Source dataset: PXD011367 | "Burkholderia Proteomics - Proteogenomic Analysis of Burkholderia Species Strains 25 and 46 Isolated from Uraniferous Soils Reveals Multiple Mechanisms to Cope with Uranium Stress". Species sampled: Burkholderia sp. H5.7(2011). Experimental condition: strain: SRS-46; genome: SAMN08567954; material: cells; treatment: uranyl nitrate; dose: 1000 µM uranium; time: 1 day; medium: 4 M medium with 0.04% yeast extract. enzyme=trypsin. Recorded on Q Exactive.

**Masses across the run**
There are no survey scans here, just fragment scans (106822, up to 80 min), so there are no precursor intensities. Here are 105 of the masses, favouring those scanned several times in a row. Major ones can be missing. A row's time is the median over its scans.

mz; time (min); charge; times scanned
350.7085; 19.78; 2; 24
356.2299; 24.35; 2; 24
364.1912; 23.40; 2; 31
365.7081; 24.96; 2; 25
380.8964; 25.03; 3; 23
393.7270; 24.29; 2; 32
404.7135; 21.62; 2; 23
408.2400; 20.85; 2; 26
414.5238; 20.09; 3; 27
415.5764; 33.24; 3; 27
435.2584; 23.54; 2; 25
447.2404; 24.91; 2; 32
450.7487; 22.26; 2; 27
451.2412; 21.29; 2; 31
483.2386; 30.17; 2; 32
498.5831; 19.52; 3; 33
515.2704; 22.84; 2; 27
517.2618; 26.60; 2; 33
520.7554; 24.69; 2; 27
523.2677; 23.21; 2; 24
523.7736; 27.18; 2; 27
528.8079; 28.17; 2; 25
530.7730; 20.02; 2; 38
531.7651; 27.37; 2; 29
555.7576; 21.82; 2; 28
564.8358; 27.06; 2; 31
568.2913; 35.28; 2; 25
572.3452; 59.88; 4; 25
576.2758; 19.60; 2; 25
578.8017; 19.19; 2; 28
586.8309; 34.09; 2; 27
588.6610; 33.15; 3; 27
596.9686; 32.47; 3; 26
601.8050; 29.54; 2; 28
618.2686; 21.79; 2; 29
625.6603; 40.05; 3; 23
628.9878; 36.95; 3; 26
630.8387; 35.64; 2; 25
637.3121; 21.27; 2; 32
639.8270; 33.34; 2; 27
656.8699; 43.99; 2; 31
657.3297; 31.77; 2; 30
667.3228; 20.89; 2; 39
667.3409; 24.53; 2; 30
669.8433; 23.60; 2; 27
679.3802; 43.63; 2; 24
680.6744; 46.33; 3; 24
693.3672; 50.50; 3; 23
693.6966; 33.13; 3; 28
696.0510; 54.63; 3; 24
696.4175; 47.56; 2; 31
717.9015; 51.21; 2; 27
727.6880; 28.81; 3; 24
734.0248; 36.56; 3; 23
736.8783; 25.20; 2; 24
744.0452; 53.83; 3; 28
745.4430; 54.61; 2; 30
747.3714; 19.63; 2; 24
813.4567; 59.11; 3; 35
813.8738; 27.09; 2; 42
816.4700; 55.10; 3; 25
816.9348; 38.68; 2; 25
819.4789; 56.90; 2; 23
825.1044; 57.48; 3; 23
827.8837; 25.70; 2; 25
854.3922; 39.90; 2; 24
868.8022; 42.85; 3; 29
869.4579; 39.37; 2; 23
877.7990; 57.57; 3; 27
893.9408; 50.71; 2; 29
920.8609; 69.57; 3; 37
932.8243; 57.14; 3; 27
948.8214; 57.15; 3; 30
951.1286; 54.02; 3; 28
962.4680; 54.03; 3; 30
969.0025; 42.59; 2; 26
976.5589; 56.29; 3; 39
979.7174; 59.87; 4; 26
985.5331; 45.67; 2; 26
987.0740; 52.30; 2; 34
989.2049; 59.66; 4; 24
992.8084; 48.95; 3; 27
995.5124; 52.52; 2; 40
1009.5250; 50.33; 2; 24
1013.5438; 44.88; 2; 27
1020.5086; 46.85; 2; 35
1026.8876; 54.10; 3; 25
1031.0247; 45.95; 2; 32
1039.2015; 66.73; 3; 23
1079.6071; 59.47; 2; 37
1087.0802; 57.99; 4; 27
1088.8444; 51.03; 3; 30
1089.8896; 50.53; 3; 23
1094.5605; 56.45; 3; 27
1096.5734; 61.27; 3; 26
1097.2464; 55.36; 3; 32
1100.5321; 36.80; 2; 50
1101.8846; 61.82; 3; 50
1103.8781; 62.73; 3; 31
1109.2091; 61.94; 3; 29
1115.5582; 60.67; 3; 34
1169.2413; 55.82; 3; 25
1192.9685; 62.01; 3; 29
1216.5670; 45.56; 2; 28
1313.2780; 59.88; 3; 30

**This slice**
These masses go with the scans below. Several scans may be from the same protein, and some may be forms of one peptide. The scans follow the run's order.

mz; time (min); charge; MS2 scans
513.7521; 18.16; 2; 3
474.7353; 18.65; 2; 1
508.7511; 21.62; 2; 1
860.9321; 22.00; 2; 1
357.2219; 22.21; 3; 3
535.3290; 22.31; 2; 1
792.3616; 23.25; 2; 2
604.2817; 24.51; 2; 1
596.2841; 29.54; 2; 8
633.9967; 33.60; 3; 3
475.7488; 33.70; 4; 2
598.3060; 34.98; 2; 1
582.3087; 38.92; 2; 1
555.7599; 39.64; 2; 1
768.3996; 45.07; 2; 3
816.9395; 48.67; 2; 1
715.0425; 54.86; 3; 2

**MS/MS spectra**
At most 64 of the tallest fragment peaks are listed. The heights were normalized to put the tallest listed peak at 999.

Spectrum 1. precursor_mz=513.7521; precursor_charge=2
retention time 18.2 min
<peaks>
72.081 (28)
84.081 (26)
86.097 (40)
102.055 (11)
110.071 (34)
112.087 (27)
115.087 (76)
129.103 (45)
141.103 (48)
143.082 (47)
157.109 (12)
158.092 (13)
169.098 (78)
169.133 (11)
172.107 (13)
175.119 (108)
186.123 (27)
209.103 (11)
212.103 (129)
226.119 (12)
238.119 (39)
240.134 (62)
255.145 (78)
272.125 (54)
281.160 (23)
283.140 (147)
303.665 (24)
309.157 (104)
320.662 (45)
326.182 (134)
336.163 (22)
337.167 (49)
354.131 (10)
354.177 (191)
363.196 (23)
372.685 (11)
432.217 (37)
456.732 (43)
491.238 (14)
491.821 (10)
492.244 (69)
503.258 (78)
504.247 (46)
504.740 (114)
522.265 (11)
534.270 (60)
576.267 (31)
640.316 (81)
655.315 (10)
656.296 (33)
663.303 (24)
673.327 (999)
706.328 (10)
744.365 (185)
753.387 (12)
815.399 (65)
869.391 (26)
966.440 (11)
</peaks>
What each peak is:
mz,ion
175.119,y1 +R
673.327,y6
337.167,y6 2+
744.365,y7 +A
372.685,y7 2+
815.399,y8 +A
456.732,y9 2+ +P
212.103,b3 +GGP
283.140,b4 +A
354.177,b5 +A
157.109,y1-H2O
158.092,y1-NH3
655.315,y6-H2O
656.296,y6-NH3
336.163,b5-H2O
255.145,a4
326.182,a5
115.087,int AA-CO
141.103,int PA-CO
143.082,int AA
169.098,int PA
226.119,int GPA
240.134,int PAA
102.055,E immonium
112.087,R-NH3 immonium
Ranked matches:
* GGPAAPSANER, probability 99%
Protein: DUF4136 domain-containing protein (VL15_26910, A0A0J5WK52, Burkholderia cepacia)

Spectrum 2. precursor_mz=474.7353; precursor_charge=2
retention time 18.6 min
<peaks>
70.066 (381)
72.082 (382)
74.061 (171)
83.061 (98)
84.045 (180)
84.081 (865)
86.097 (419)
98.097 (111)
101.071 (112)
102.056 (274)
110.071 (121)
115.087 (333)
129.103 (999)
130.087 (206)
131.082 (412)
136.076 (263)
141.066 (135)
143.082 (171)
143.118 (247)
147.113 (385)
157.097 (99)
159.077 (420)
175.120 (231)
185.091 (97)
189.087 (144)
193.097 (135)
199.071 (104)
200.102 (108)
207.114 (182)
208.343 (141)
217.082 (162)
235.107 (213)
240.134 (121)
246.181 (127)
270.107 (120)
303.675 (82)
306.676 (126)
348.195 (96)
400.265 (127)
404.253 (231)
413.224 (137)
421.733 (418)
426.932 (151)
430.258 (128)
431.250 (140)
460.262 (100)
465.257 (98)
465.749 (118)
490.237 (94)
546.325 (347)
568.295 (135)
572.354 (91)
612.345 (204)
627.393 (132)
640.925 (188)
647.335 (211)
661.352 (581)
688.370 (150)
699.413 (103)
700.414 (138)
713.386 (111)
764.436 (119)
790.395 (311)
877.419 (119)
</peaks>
What each peak is:
mz,ion
147.113,y1 +K
246.181,y2 +V
404.253,y4 +SA
546.325,y6 +AA
661.352,y7 +D
790.395,y8 +E
159.077,b2 +AS
129.103,y1-H2O
130.087,y1-NH3
141.066,b2-H2O
270.107,b3-H2O
131.082,a2
72.082,V immonium
84.045,E-H2O immonium
84.081,K-NH3 immonium
102.056,E immonium
Ranked matches:
* ASEDAASAVK, probability 99%
Protein: Uncharacterized protein (WJ68_12350, A0A106QUA6, Burkholderia ubonensis)

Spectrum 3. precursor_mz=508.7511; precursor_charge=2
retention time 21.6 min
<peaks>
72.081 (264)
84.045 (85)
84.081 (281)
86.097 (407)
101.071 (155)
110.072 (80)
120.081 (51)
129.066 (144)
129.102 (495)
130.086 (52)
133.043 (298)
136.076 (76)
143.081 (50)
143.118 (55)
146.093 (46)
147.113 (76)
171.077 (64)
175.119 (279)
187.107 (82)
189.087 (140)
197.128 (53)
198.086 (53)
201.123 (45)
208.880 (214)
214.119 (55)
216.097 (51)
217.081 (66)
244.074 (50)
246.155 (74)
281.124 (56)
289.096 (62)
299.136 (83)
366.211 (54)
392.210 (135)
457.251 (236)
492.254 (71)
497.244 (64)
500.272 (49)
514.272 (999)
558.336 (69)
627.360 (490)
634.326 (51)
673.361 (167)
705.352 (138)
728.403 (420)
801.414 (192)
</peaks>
What each peak is:
mz,ion
175.119,y1 +R
246.155,y2 +A
457.251,y4 +PN
514.272,y5 +G
627.360,y6 +L
728.403,y7 +T
129.066,b2 +AG
289.096,b3 +C(+57.02)
497.244,y5-NH3
101.071,a2
86.097,L/I immonium
133.043,C(cam) immonium
Ranked matches:
* AGC(+57.02)TLGPNAR, probability 99%
Protein: Glutathione-dependent peroxiredoxin (WJ53_19530, A0AB73FT57, Burkholderia ubonensis)

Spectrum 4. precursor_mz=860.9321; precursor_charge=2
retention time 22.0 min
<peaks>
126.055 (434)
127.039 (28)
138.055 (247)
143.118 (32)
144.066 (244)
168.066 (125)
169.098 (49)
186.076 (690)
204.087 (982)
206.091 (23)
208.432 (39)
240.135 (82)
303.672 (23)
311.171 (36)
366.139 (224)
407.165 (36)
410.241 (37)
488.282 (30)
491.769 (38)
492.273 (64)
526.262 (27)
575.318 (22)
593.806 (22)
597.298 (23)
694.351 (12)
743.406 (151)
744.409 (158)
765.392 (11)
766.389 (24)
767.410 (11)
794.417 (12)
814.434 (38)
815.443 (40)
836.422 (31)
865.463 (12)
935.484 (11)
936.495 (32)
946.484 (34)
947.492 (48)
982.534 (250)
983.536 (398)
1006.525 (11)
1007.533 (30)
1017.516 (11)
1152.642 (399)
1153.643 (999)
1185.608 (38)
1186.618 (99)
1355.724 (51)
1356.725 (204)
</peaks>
What each peak is:
mz,ion
488.282,y6
575.318,y7 +S
743.406,y9 +PA
814.434,y10 +A
982.534,y12 +PA
491.769,y12 2+
410.241,b5
935.484,b12
1006.525,b13 +A
143.118,a2
138.055,ox HexNAc fragment
144.066,ox HexNAc fragment
168.066,ox HexNAc-2H2O
186.076,ox HexNAc-H2O
204.087,ox HexNAc
366.139,ox HexHexNAc
1152.642,Y0
1355.724,Y1
169.098,int PA
240.135,int PAA
311.171,int AAPA
815.443,y10 isotope
Ranked matches:
* AVPAAPAS(+568.21)GAAAAK, probability 90%
Protein: a variant or close relative of DUF4136 domain-containing protein (VL15_26910, A0A0J5WK52, Burkholderia cepacia)

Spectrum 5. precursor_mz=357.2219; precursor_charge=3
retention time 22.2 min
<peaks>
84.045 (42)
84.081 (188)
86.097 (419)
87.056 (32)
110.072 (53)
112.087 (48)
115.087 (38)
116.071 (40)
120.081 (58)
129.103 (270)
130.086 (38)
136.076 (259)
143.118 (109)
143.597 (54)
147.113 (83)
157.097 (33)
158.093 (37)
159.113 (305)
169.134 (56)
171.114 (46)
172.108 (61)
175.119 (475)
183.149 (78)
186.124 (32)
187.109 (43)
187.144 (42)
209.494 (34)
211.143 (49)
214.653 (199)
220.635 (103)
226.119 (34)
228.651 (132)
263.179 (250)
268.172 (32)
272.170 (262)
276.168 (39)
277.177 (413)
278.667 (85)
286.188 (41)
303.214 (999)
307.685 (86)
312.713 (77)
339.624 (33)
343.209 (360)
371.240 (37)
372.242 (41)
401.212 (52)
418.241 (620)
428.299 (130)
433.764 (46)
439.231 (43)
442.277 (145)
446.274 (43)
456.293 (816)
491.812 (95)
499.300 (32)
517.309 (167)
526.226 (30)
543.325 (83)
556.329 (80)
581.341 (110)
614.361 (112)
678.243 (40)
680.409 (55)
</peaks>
What each peak is:
mz,ion
175.119,y1 +R
303.214,y2 +K
418.241,y3 +D
517.309,y4 +V
614.361,y5 +P
307.685,y5 2+
442.277,y7 2+ +RL
491.812,y8 2+ +V
187.109,b2 +SV
343.209,b3 +R
172.108,b3 2+
456.293,b4 +L
228.651,b4 2+
277.177,b5 2+ +P
158.093,y1-NH3
286.188,y2-NH3
143.597,y2-NH3 2+
401.212,y3-NH3
499.300,y4-H2O
433.764,y7-NH3 2+
268.172,b5-H2O 2+
159.113,a2
428.299,a4
183.149,int LP-CO
211.143,int LP
84.081,K-NH3 immonium
86.097,L/I immonium
112.087,R-NH3 immonium
Ranked matches:
* SVRLPVDKR, probability 99%
Protein: DUF4136 domain-containing protein (VL15_26910, A0A0J5WK52, Burkholderia cepacia)

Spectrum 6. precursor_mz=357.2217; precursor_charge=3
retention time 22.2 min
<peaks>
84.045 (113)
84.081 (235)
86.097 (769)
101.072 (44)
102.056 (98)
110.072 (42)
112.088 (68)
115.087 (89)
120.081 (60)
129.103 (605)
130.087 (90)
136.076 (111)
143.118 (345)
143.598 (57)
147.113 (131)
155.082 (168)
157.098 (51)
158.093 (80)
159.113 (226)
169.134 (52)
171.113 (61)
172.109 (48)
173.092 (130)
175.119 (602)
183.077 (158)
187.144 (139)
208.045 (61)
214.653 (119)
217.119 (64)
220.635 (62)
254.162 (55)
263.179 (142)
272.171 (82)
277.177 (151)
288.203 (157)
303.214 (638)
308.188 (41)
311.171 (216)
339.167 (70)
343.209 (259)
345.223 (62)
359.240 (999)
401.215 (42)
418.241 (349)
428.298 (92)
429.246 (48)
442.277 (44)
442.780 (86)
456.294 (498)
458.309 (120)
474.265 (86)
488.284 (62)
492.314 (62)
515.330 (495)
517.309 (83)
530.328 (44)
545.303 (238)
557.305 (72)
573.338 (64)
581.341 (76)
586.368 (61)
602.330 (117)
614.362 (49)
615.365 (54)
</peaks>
Same precursor as scan 5 and at about the same time. Recurring here: that scan's b4, b5 2+, y1, y2, y3, y4, y5 and y7 2+.
What each peak is:
mz,ion
175.119,y1 +R
303.214,y2 +K
418.241,y3 +D
517.309,y4 +V
614.362,y5 +P
442.277,y7 2+ +RL
343.209,b3 +SVR
172.109,b3 2+
456.294,b4 +L
277.177,b5 2+ +P
158.093,y1-NH3
143.598,y2-NH3 2+
401.215,y3-NH3
159.113,a2
428.298,a4
84.081,K-NH3 immonium
86.097,L/I immonium
112.088,R-NH3 immonium
Ranked matches:
* SVRLPVDKR, probability 99%
Protein: DUF4136 domain-containing protein (VL15_26910, A0A0J5WK52, Burkholderia cepacia)

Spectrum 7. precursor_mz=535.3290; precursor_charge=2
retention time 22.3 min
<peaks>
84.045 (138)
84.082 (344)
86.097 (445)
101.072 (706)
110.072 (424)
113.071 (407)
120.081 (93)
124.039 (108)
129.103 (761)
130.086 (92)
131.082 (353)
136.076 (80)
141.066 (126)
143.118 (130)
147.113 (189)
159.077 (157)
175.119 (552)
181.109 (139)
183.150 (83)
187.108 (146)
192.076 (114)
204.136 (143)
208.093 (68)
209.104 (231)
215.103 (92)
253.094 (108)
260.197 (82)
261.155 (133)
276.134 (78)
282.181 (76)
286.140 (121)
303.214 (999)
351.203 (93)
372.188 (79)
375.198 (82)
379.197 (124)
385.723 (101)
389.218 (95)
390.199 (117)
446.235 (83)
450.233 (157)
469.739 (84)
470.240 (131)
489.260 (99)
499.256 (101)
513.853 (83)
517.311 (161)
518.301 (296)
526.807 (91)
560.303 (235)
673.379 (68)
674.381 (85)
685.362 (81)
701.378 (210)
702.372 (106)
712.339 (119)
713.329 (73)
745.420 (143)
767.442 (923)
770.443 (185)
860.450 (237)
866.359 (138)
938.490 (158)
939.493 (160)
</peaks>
The same neutral mass as scan 6, at another charge and at about the same time. Recurring here: that scan's y1, y2 and y4.
What each peak is:
mz,ion
175.119,y1 +R
303.214,y2 +K
517.311,y4 +VD
187.108,b2 +SV
767.442,b7
84.082,K-NH3 immonium
86.097,L/I immonium
Ranked matches:
* SVRLPVDKR, probability 85%
Protein: DUF4136 domain-containing protein (VL15_26910, A0A0J5WK52, Burkholderia cepacia)

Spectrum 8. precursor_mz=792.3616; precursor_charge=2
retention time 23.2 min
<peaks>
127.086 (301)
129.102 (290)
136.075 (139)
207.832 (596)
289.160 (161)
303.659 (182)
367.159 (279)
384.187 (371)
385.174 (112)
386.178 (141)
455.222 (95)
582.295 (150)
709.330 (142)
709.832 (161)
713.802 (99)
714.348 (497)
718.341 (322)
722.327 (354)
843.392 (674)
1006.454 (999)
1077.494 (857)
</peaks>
What each peak is:
mz,ion
289.160,y2 +NR
136.075,Y immonium
Ranked matches:
* WGTAQM(+15.99)APYAMANR, probability 45%
* WGTAQMAPYAM(+15.99)ANR, probability 10%
Positional isomers that this scan does not fully resolve.
Protein: Polyketide synthase (WK57_20320, A0AA40R7G8, Burkholderia ubonensis), if the peptide is right

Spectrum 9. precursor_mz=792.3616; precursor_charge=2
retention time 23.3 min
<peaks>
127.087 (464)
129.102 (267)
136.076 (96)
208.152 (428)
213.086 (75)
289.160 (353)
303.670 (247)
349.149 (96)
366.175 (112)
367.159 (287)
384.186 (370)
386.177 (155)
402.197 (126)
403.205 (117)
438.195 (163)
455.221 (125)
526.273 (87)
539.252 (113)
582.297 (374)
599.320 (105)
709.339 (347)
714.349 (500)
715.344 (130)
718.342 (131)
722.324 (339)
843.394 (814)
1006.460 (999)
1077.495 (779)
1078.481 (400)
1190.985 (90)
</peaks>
What each peak is:
mz,ion
289.160,y2 +NR
136.076,Y immonium
Ranked matches:
* WGTAQM(+15.99)APYAMANR, probability 50%
* WGTAQMAPYAM(+15.99)ANR, probability 10%
Positional isomers that this scan does not fully resolve.
Protein: Polyketide synthase (WK57_20320, A0AA40R7G8, Burkholderia ubonensis), if the peptide is right

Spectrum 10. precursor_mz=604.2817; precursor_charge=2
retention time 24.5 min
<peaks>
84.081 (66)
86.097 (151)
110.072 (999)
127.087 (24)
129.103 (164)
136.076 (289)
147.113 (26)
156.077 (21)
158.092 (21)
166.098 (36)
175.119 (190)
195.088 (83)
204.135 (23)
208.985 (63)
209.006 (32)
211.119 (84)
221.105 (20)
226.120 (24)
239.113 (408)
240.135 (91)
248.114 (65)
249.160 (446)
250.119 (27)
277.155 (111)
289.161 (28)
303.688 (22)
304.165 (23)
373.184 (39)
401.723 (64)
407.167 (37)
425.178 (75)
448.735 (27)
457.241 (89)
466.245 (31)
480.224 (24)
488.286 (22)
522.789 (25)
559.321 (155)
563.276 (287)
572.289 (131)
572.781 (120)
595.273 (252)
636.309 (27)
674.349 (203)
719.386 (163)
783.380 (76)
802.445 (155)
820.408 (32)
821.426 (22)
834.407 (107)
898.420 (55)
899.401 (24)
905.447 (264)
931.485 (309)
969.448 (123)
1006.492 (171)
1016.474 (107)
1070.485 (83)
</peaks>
What each peak is:
mz,ion
175.119,y1 +R
480.224,y4 +TM(+15.99)G
636.309,y6 +GV
783.380,y7 +F
898.420,y8 +D
969.448,y9 +A
1070.485,y10 +T
239.113,b2 +HT
425.178,b4 +AD
158.092,y1-NH3
719.386,y7-CH4SO
834.407,y8-CH4SO
905.447,y9-CH4SO
1006.492,y10-CH4SO
221.105,b2-H2O
407.167,b4-H2O
211.119,a2
595.273,precursor-H2O 2+
304.165,int FGV
110.072,H immonium
Ranked matches:
* HTADFGVTM(+15.99)GR, probability 99%
Protein: ABC transporter (C5615_19085, A0A2S8IPP8, Burkholderia cepacia)
Further peaks fit a co-eluting peptide: YIEKDAALER/2 at m/z 604.32, with b2 277.155, y4 488.286, y5 559.321, y6 674.349, y7 802.445, y8 931.485

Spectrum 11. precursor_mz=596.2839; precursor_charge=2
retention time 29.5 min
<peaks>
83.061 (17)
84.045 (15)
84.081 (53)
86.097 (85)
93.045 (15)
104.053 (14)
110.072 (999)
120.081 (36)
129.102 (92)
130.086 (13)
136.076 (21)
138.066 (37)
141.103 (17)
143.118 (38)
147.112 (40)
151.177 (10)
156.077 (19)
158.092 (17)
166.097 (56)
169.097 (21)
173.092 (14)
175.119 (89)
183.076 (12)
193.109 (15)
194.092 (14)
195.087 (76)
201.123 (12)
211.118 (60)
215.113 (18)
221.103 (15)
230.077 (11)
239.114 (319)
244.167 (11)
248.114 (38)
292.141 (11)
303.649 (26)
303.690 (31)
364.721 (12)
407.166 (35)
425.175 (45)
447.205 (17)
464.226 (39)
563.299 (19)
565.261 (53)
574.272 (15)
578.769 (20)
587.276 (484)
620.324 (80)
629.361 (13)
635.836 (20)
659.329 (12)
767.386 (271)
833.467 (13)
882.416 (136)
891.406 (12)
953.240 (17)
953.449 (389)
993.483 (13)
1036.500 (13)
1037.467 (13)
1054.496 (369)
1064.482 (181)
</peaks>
Against scan 10, this peptide measures about 16.00 Da lighter. Recurring here: that scan's b2, b4 and y1. Shifted by that mass: scan 10's y4 to 464.226, y6 to 620.324, y7 to 767.386, y8 to 882.416, y9 to 953.449.
What each peak is:
mz,ion
175.119,y1 +R
464.226,y4 +TMG
563.299,y5 +V
620.324,y6 +G
767.386,y7 +F
882.416,y8 +D
953.449,y9 +A
1054.496,y10 +T
239.114,b2 +HT
425.175,b4 +AD
158.092,y1-NH3
215.113,y2-NH3
447.205,y4-NH3
1036.500,y10-H2O
1037.467,y10-NH3
221.103,b2-H2O
292.141,b3-H2O
407.166,b4-H2O
211.118,a2
587.276,precursor-H2O 2+
173.092,int TA
201.123,int VT
104.053,M immonium
110.072,H immonium
120.081,F immonium
Ranked matches:
* HTADFGVTMGR, probability 99%
Protein: ABC transporter (C5615_19085, A0A2S8IPP8, Burkholderia cepacia)

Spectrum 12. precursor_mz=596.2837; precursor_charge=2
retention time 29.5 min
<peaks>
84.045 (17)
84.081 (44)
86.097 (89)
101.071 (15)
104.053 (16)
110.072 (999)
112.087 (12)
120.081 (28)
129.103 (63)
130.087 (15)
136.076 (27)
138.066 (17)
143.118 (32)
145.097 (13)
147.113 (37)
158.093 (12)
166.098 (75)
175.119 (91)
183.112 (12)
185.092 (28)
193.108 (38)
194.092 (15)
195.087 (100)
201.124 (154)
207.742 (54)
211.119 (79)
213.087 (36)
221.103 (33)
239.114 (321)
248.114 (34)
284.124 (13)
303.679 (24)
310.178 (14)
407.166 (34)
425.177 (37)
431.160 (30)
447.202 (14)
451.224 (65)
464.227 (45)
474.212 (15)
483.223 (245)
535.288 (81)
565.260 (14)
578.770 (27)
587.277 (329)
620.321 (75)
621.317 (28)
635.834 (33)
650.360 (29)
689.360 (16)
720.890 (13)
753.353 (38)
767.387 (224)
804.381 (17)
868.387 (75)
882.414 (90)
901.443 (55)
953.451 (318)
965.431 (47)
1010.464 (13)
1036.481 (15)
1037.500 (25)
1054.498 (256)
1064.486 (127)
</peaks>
The same precursor as scan 11 and at about the same time. Recurring here: scan 11's b4, y1, y4, y6, y7, y8, y9 and y10.
What each peak is:
mz,ion
175.119,y1 +R
464.227,y4 +TMG
620.321,y6 +GV
767.387,y7 +F
882.414,y8 +D
953.451,y9 +A
1054.498,y10 +T
239.114,b2 +HT
425.177,b4 +AD
158.093,y1-NH3
447.202,y4-NH3
1036.481,y10-H2O
221.103,b2-H2O
407.166,b4-H2O
211.119,a2
587.277,precursor-H2O 2+
183.112,int VT-H2O
201.124,int VT
104.053,M immonium
110.072,H immonium
112.087,R-NH3 immonium
120.081,F immonium
Ranked matches:
* HTADFGVTMGR, probability 99%
Protein: ABC transporter (C5615_19085, A0A2S8IPP8, Burkholderia cepacia)

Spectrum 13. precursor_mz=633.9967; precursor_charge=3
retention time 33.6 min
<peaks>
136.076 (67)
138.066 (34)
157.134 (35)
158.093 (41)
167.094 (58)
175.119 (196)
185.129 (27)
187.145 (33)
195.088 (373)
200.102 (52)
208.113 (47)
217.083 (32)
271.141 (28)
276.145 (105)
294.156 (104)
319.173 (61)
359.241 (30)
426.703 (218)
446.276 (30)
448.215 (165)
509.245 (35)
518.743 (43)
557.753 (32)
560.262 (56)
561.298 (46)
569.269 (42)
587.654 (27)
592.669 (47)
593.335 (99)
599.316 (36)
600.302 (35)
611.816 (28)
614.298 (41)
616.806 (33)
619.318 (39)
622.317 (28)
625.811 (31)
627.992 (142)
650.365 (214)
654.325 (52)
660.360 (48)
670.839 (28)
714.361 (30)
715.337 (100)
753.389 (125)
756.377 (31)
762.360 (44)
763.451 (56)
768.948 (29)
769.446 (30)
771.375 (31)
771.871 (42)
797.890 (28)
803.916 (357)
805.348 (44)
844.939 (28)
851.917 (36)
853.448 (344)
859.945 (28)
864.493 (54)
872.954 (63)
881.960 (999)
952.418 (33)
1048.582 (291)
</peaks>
What each peak is:
mz,ion
175.119,y1 +R
359.241,y3 +AI
446.276,y4 +S
650.365,y6 +GF
763.451,y7 +I
864.493,y8 +T
1048.582,y10 +PS
660.360,y12 2+ +RD
753.389,y14 2+ +GE
803.916,y15 2+ +T
853.448,y16 2+ +V
881.960,y17 2+ +G
195.088,b2 +HG
294.156,b3 +V
426.703,b8 2+
518.743,b10 2+ +PS
569.269,b11 2+ +T
625.811,b12 2+ +I
654.325,b13 2+ +G
771.375,b15 2+ +FS
158.093,y1-NH3
844.939,y16-NH3 2+
872.954,y17-H2O 2+
276.145,b3-H2O
560.262,b11-H2O 2+
616.806,b12-H2O 2+
762.360,b15-H2O 2+
797.890,b16-H2O 2+
167.094,a2
627.992,precursor-H2O 3+
157.134,int AI-CO
185.129,int AI
771.871,b15 2+ isotope
Ranked matches:
* HGVTGERDPSTIGFSAIR, probability 99%
Protein: 4-hydroxy-tetrahydrodipicolinate reductase (dapB, A0ABD6PX72, Burkholderia ubonensis)

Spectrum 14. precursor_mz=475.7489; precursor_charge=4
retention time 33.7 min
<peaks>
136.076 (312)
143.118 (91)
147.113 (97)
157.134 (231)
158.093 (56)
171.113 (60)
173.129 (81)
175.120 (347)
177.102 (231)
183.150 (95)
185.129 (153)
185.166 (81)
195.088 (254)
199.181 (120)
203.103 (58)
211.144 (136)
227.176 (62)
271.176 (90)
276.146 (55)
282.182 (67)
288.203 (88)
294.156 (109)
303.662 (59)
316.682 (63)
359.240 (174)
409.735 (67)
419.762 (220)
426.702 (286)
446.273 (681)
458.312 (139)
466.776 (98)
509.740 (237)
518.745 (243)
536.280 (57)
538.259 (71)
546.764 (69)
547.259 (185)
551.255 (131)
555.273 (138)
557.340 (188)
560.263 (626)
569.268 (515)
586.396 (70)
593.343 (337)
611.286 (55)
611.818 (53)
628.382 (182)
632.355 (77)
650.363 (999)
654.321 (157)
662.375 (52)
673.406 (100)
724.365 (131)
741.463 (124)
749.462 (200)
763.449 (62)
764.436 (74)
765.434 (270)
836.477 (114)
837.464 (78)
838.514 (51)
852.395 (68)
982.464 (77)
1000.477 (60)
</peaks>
The same neutral mass as scan 13, in a different charge state and at about the same time. The peaks in common include that scan's b10 2+, b11 2+, b13 2+, y1, y3, y4, y6 and y7.
What each peak is:
mz,ion
175.120,y1 +R
288.203,y2 +I
359.240,y3 +A
446.273,y4 +S
593.343,y5 +F
650.363,y6 +G
763.449,y7 +I
536.280,y15 3+
195.088,b2 +HG
294.156,b3 +V
852.395,b8
426.702,b8 2+
518.745,b10 2+ +PS
569.268,b11 2+ +T
654.321,b13 2+ +IG
538.259,b16 3+ +FSA
158.093,y1-NH3
271.176,y2-NH3
632.355,y6-H2O
316.682,y6-H2O 2+
276.146,b3-H2O
509.740,b10-H2O 2+
560.263,b11-H2O 2+
143.118,int IG-CO
157.134,int AI-CO
171.113,int IG
185.129,int AI
Ranked matches:
* HGVTGERDPSTIGFSAIR, probability 99%
Protein: 4-hydroxy-tetrahydrodipicolinate reductase (dapB, A0ABD6PX72, Burkholderia ubonensis)

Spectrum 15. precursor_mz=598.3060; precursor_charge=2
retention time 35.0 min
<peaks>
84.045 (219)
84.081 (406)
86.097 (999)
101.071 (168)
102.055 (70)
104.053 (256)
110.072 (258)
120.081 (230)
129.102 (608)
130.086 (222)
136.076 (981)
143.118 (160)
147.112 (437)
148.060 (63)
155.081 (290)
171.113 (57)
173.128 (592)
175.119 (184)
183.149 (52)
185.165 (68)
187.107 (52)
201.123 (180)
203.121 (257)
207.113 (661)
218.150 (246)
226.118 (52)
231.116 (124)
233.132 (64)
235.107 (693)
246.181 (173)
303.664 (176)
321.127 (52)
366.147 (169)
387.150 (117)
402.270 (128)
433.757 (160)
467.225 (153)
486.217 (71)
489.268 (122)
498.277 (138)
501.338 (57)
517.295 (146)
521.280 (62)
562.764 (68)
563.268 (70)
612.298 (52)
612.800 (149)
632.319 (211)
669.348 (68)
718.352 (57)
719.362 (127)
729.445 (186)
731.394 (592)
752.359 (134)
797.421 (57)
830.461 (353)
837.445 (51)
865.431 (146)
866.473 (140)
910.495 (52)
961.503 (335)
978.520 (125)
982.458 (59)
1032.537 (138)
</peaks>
What each peak is:
mz,ion
147.112,y1 +K
246.181,y2 +V
402.270,y4 +GV
517.295,y5 +D
632.319,y6 +D
731.394,y7 +V
830.461,y8 +V
961.503,y9 +M
1032.537,y10 +A
235.107,b2 +YA
366.147,b3 +M
129.102,y1-H2O
130.086,y1-NH3
207.113,a2
203.121,int MV-CO
231.116,int MV
387.150,int VDDG
84.081,K-NH3 immonium
104.053,M immonium
136.076,Y immonium
Ranked matches:
* YAMVVDDGVVK, probability 99%
Protein: Glutathione-dependent peroxiredoxin (WJ53_19530, A0AB73FT57, Burkholderia ubonensis)

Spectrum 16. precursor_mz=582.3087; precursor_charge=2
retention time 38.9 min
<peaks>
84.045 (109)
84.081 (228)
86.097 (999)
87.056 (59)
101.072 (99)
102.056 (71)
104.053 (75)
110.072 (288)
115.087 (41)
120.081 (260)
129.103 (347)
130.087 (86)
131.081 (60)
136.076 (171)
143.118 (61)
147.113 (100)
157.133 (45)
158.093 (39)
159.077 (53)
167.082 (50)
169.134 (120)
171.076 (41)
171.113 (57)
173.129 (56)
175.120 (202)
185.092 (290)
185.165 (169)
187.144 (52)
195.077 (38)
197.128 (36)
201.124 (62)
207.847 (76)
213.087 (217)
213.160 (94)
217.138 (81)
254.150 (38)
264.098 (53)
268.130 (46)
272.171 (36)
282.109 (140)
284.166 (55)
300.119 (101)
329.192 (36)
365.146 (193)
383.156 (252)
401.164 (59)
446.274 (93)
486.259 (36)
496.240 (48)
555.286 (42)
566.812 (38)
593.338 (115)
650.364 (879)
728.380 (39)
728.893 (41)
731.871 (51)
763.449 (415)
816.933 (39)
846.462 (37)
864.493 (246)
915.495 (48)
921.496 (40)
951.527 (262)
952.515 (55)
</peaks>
Against scan 14, the neutral mass is about 736.36 Da lighter. Recurring here: scan 14's y1, y4, y5, y6 and y7.
What each peak is:
mz,ion
175.120,y1 +R
446.274,y4 +SAI
593.338,y5 +F
650.364,y6 +G
763.449,y7 +I
864.493,y8 +T
951.527,y9 +S
213.087,b2 +DP
300.119,b3 +S
401.164,b4 +T
158.093,y1-NH3
195.077,b2-H2O
282.109,b3-H2O
383.156,b4-H2O
496.240,b5-H2O
185.092,a2
131.081,int SA-CO
143.118,int IG-CO
159.077,int SA
171.113,int IG
86.097,L/I immonium
120.081,F immonium
Ranked matches:
* DPSTIGFSAIR, probability 99%
Protein: 4-hydroxy-tetrahydrodipicolinate reductase (dapB, A0ABD6PX72, Burkholderia ubonensis)

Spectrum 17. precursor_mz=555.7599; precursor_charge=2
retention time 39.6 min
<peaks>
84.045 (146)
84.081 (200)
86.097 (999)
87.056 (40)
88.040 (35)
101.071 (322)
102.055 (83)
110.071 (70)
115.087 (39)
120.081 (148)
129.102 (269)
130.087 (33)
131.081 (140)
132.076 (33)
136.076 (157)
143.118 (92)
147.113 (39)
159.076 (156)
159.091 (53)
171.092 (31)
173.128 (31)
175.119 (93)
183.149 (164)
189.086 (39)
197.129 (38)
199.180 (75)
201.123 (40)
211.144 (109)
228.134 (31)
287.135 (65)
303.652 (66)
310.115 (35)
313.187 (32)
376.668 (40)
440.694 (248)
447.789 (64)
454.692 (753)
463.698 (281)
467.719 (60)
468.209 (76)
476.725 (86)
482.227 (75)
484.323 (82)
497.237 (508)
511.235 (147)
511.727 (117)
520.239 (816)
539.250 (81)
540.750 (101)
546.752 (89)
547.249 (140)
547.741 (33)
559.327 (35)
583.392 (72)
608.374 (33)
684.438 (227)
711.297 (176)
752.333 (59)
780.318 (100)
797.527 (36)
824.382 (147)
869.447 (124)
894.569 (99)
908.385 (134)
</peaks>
What each peak is: none made
Ranked matches: unassigned

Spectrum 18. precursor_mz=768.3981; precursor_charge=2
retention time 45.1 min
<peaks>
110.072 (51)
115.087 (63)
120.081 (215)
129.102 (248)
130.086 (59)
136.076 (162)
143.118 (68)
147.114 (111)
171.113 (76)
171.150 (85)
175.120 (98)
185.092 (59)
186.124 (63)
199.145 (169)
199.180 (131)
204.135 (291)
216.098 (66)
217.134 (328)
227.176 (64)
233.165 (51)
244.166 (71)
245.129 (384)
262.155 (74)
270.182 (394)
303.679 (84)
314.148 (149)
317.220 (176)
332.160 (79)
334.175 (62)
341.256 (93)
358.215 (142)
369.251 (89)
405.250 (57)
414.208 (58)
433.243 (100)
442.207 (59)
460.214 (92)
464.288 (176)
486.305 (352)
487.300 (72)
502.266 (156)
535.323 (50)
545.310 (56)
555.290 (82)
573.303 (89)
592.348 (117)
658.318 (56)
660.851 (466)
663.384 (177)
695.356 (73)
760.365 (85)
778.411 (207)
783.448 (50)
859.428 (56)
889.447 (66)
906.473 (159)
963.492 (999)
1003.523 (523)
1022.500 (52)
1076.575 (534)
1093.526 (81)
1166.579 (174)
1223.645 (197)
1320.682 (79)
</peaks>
What each peak is:
mz,ion
147.114,y1 +K
204.135,y2 +G
317.220,y3 +L
464.288,y4 +F
535.323,y5 +A
592.348,y6 +G
663.384,y7 +A
778.411,y8 +D
906.473,y9 +Q
963.492,y10 +G
1076.575,y11 +L
1223.645,y12 +F
660.851,y13 2+ +P
216.098,b3 +AGS
573.303,b6 +PFL
129.102,y1-H2O
130.086,y1-NH3
186.124,y2-H2O
889.447,y9-NH3
695.356,y14-H2O 2+
442.207,b5-H2O
555.290,b6-H2O
545.310,a6
143.118,int LG-CO
171.113,int LG
185.092,int SP
217.134,int PF-CO
245.129,int PF
314.148,int SPF-H2O
332.160,int SPF
358.215,int PFL
658.318,int PFLGQD
120.081,F immonium
Ranked matches:
* AGSPFLGQDAGAFLGK, probability 99%
Protein: a variant or close relative of 4-hydroxy-tetrahydrodipicolinate reductase (dapB, A0ABD6PX72, Burkholderia ubonensis)

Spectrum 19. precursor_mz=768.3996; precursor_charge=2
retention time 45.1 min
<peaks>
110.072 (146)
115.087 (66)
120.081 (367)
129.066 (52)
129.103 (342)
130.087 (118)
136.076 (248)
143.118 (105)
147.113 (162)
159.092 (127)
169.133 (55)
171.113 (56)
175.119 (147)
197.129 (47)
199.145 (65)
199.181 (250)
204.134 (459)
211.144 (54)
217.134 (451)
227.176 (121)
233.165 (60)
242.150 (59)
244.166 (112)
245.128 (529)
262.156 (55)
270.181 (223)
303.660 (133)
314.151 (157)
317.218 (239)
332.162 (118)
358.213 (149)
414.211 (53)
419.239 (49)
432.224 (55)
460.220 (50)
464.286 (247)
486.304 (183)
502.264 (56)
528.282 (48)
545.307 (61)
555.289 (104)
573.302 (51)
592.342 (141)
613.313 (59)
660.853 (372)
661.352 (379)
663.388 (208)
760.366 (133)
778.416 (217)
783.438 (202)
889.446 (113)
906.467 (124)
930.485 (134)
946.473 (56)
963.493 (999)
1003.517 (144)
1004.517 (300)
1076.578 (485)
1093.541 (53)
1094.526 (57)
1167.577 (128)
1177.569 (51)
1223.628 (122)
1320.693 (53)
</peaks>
Same precursor as scan 18 and at about the same time. Shared peaks include scan 18's y6, y7, y8, y9, y10, y11, y12 and y13 2+.
What each peak is:
mz,ion
147.113,y1 +K
204.134,y2 +G
317.218,y3 +L
464.286,y4 +F
592.342,y6 +GA
663.388,y7 +A
778.416,y8 +D
906.467,y9 +Q
963.493,y10 +G
1076.578,y11 +L
1223.628,y12 +F
1320.693,y13 +P
660.853,y13 2+
129.066,b2 +AG
460.220,b5 +SPF
573.302,b6 +L
129.103,y1-H2O
130.087,y1-NH3
889.446,y9-NH3
946.473,y10-NH3
555.289,b6-H2O
432.224,a5
545.307,a6
143.118,int LG-CO
171.113,int LG
217.134,int PF-CO
245.128,int PF
314.151,int SPF-H2O
332.162,int SPF
358.213,int PFL
120.081,F immonium
661.352,y13 2+ isotope
Ranked matches:
* AGSPFLGQDAGAFLGK, probability 99%
Protein: a variant or close relative of 4-hydroxy-tetrahydrodipicolinate reductase (dapB, A0ABD6PX72, Burkholderia ubonensis)

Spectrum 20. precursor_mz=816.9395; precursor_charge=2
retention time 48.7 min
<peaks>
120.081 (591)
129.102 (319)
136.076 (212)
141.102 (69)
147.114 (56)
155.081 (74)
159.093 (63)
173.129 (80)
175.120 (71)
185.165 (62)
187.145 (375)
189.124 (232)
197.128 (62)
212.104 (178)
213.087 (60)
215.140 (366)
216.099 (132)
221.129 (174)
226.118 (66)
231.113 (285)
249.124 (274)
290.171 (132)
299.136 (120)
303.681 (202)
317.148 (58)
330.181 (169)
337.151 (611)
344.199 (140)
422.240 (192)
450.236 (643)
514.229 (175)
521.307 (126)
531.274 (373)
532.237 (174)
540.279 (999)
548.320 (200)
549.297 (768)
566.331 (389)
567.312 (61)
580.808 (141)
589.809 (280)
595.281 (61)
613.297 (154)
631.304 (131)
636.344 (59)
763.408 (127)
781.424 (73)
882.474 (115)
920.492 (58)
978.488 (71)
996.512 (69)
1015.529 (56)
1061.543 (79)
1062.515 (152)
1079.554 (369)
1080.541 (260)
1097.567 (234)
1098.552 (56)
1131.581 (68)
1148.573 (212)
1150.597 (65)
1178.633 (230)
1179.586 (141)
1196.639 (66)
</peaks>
What each peak is:
mz,ion
189.124,y2 +LG
290.171,y3 +T
226.118,b2 +QP
566.331,b5 +QLV
781.424,b7 +SQ
882.474,b8 +T
996.512,b9 +N
1097.567,b10 +T
1196.639,b11 +V
337.151,b3-NH3
450.236,b4-NH3
548.320,b5-H2O
549.297,b5-NH3
636.344,b6-NH3
763.408,b7-H2O
978.488,b9-H2O
1079.554,b10-H2O
1080.541,b10-NH3
1178.633,b11-H2O
1179.586,b11-NH3
187.145,int TL-CO
197.128,int TL-H2O
215.140,int TL
216.099,int SQ
221.129,int FT-CO
231.113,int FT-H2O
249.124,int FT
299.136,int SQT-H2O
317.148,int SQT
120.081,F immonium
Ranked matches:
* QPQLVSQTNTVFTLG, probability 99%
Protein: Uncharacterized protein (WJ68_12350, A0A106QUA6, Burkholderia ubonensis)

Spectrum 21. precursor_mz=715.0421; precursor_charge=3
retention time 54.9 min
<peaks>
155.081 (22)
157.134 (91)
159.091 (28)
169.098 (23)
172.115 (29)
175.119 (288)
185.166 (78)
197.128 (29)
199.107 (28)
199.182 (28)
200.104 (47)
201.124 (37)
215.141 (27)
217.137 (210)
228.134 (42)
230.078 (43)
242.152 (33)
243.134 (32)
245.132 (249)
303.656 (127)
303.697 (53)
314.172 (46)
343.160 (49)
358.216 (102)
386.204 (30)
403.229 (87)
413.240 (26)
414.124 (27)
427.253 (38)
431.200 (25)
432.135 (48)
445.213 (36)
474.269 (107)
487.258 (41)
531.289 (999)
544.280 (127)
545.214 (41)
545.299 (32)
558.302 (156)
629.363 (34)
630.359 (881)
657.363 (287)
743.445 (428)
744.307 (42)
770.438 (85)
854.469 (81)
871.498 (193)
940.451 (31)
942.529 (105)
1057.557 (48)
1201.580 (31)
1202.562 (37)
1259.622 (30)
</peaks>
What each peak is:
mz,ion
175.119,y1 +R
403.229,y3 +LD
474.269,y4 +A
531.289,y5 +G
630.359,y6 +V
743.445,y7 +L
871.498,y8 +Q
942.529,y9 +A
1057.557,y10 +D
1259.622,y12 +DS
245.132,b2 +ML
358.216,b3 +I
487.258,b4 +E
558.302,b5 +A
657.363,b6 +V
770.438,b7 +L
1201.580,b11
386.204,y3-NH3
854.469,y8-NH3
427.253,y8-H2O 2+
217.137,a2
200.104,int AQ
215.141,int IE-CO
228.134,int LN
230.078,int ND
242.152,int QL
243.134,int IE
314.172,int IEA
343.160,int LND
413.240,int IEAV
432.135,int NDSD
Ranked matches:
* MLIEAVLNDSDAQLVGALDR, probability 99%
Protein: a variant or close relative of 4-hydroxy-tetrahydrodipicolinate reductase (dapB, A0ABD6PX72, Burkholderia ubonensis)

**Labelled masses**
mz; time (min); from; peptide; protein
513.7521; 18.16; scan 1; GGPAAPSANER; DUF4136 domain-containing protein (A0A0J5WK52)
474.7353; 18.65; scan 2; ASEDAASAVK; Uncharacterized protein (A0A106QUA6)
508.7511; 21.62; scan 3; AGC(+57.02)TLGPNAR; Glutathione-dependent peroxiredoxin (A0AB73FT57)
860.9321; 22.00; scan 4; AVPAAPAS(+568.21)GAAAAK; a variant or close relative of DUF4136 domain-containing protein (A0A0J5WK52)
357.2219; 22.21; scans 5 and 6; SVRLPVDKR; DUF4136 domain-containing protein (A0A0J5WK52)
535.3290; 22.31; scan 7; SVRLPVDKR; DUF4136 domain-containing protein (A0A0J5WK52)
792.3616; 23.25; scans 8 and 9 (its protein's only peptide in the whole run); WGTAQM(+15.99)APYAMANR (only a guess); Polyketide synthase (A0AA40R7G8), if the peptide is right (rests on one peptide)
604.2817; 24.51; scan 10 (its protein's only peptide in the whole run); HTADFGVTM(+15.99)GR; ABC transporter (A0A2S8IPP8) (rests on one peptide)
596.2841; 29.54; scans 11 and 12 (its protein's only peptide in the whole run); HTADFGVTMGR; ABC transporter (A0A2S8IPP8) (rests on one peptide)
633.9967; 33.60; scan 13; HGVTGERDPSTIGFSAIR; dapB
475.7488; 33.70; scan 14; HGVTGERDPSTIGFSAIR; dapB
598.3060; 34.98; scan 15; YAMVVDDGVVK; Glutathione-dependent peroxiredoxin (A0AB73FT57)
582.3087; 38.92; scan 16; DPSTIGFSAIR; dapB
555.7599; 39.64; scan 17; unknown; -
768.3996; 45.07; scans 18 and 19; AGSPFLGQDAGAFLGK; a variant or close relative of dapB
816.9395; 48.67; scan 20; QPQLVSQTNTVFTLG; Uncharacterized protein (A0A106QUA6)
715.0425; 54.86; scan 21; MLIEAVLNDSDAQLVGALDR; a variant or close relative of dapB

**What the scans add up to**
- Scans 1, 4, 5, 6 and 7: 3 peptides of DUF4136 domain-containing protein (VL15_26910, A0A0J5WK52, Burkholderia cepacia) or of its close relatives.
- Scans 2 and 20: 2 peptides of Uncharacterized protein (WJ68_12350, A0A106QUA6, Burkholderia ubonensis). These scans cover residues 21-30 and 301-315 of its 315 residues.
- Scans 3 and 15: 2 peptides of Glutathione-dependent peroxiredoxin (WJ53_19530, A0AB73FT57, Burkholderia ubonensis). These scans cover residues 22-31 and 134-144 of its 168 residues.
- Scans 13, 14, 16, 18, 19 and 21: 4 peptides of 4-hydroxy-tetrahydrodipicolinate reductase (dapB, A0ABD6PX72, Burkholderia ubonensis) or of its close relatives.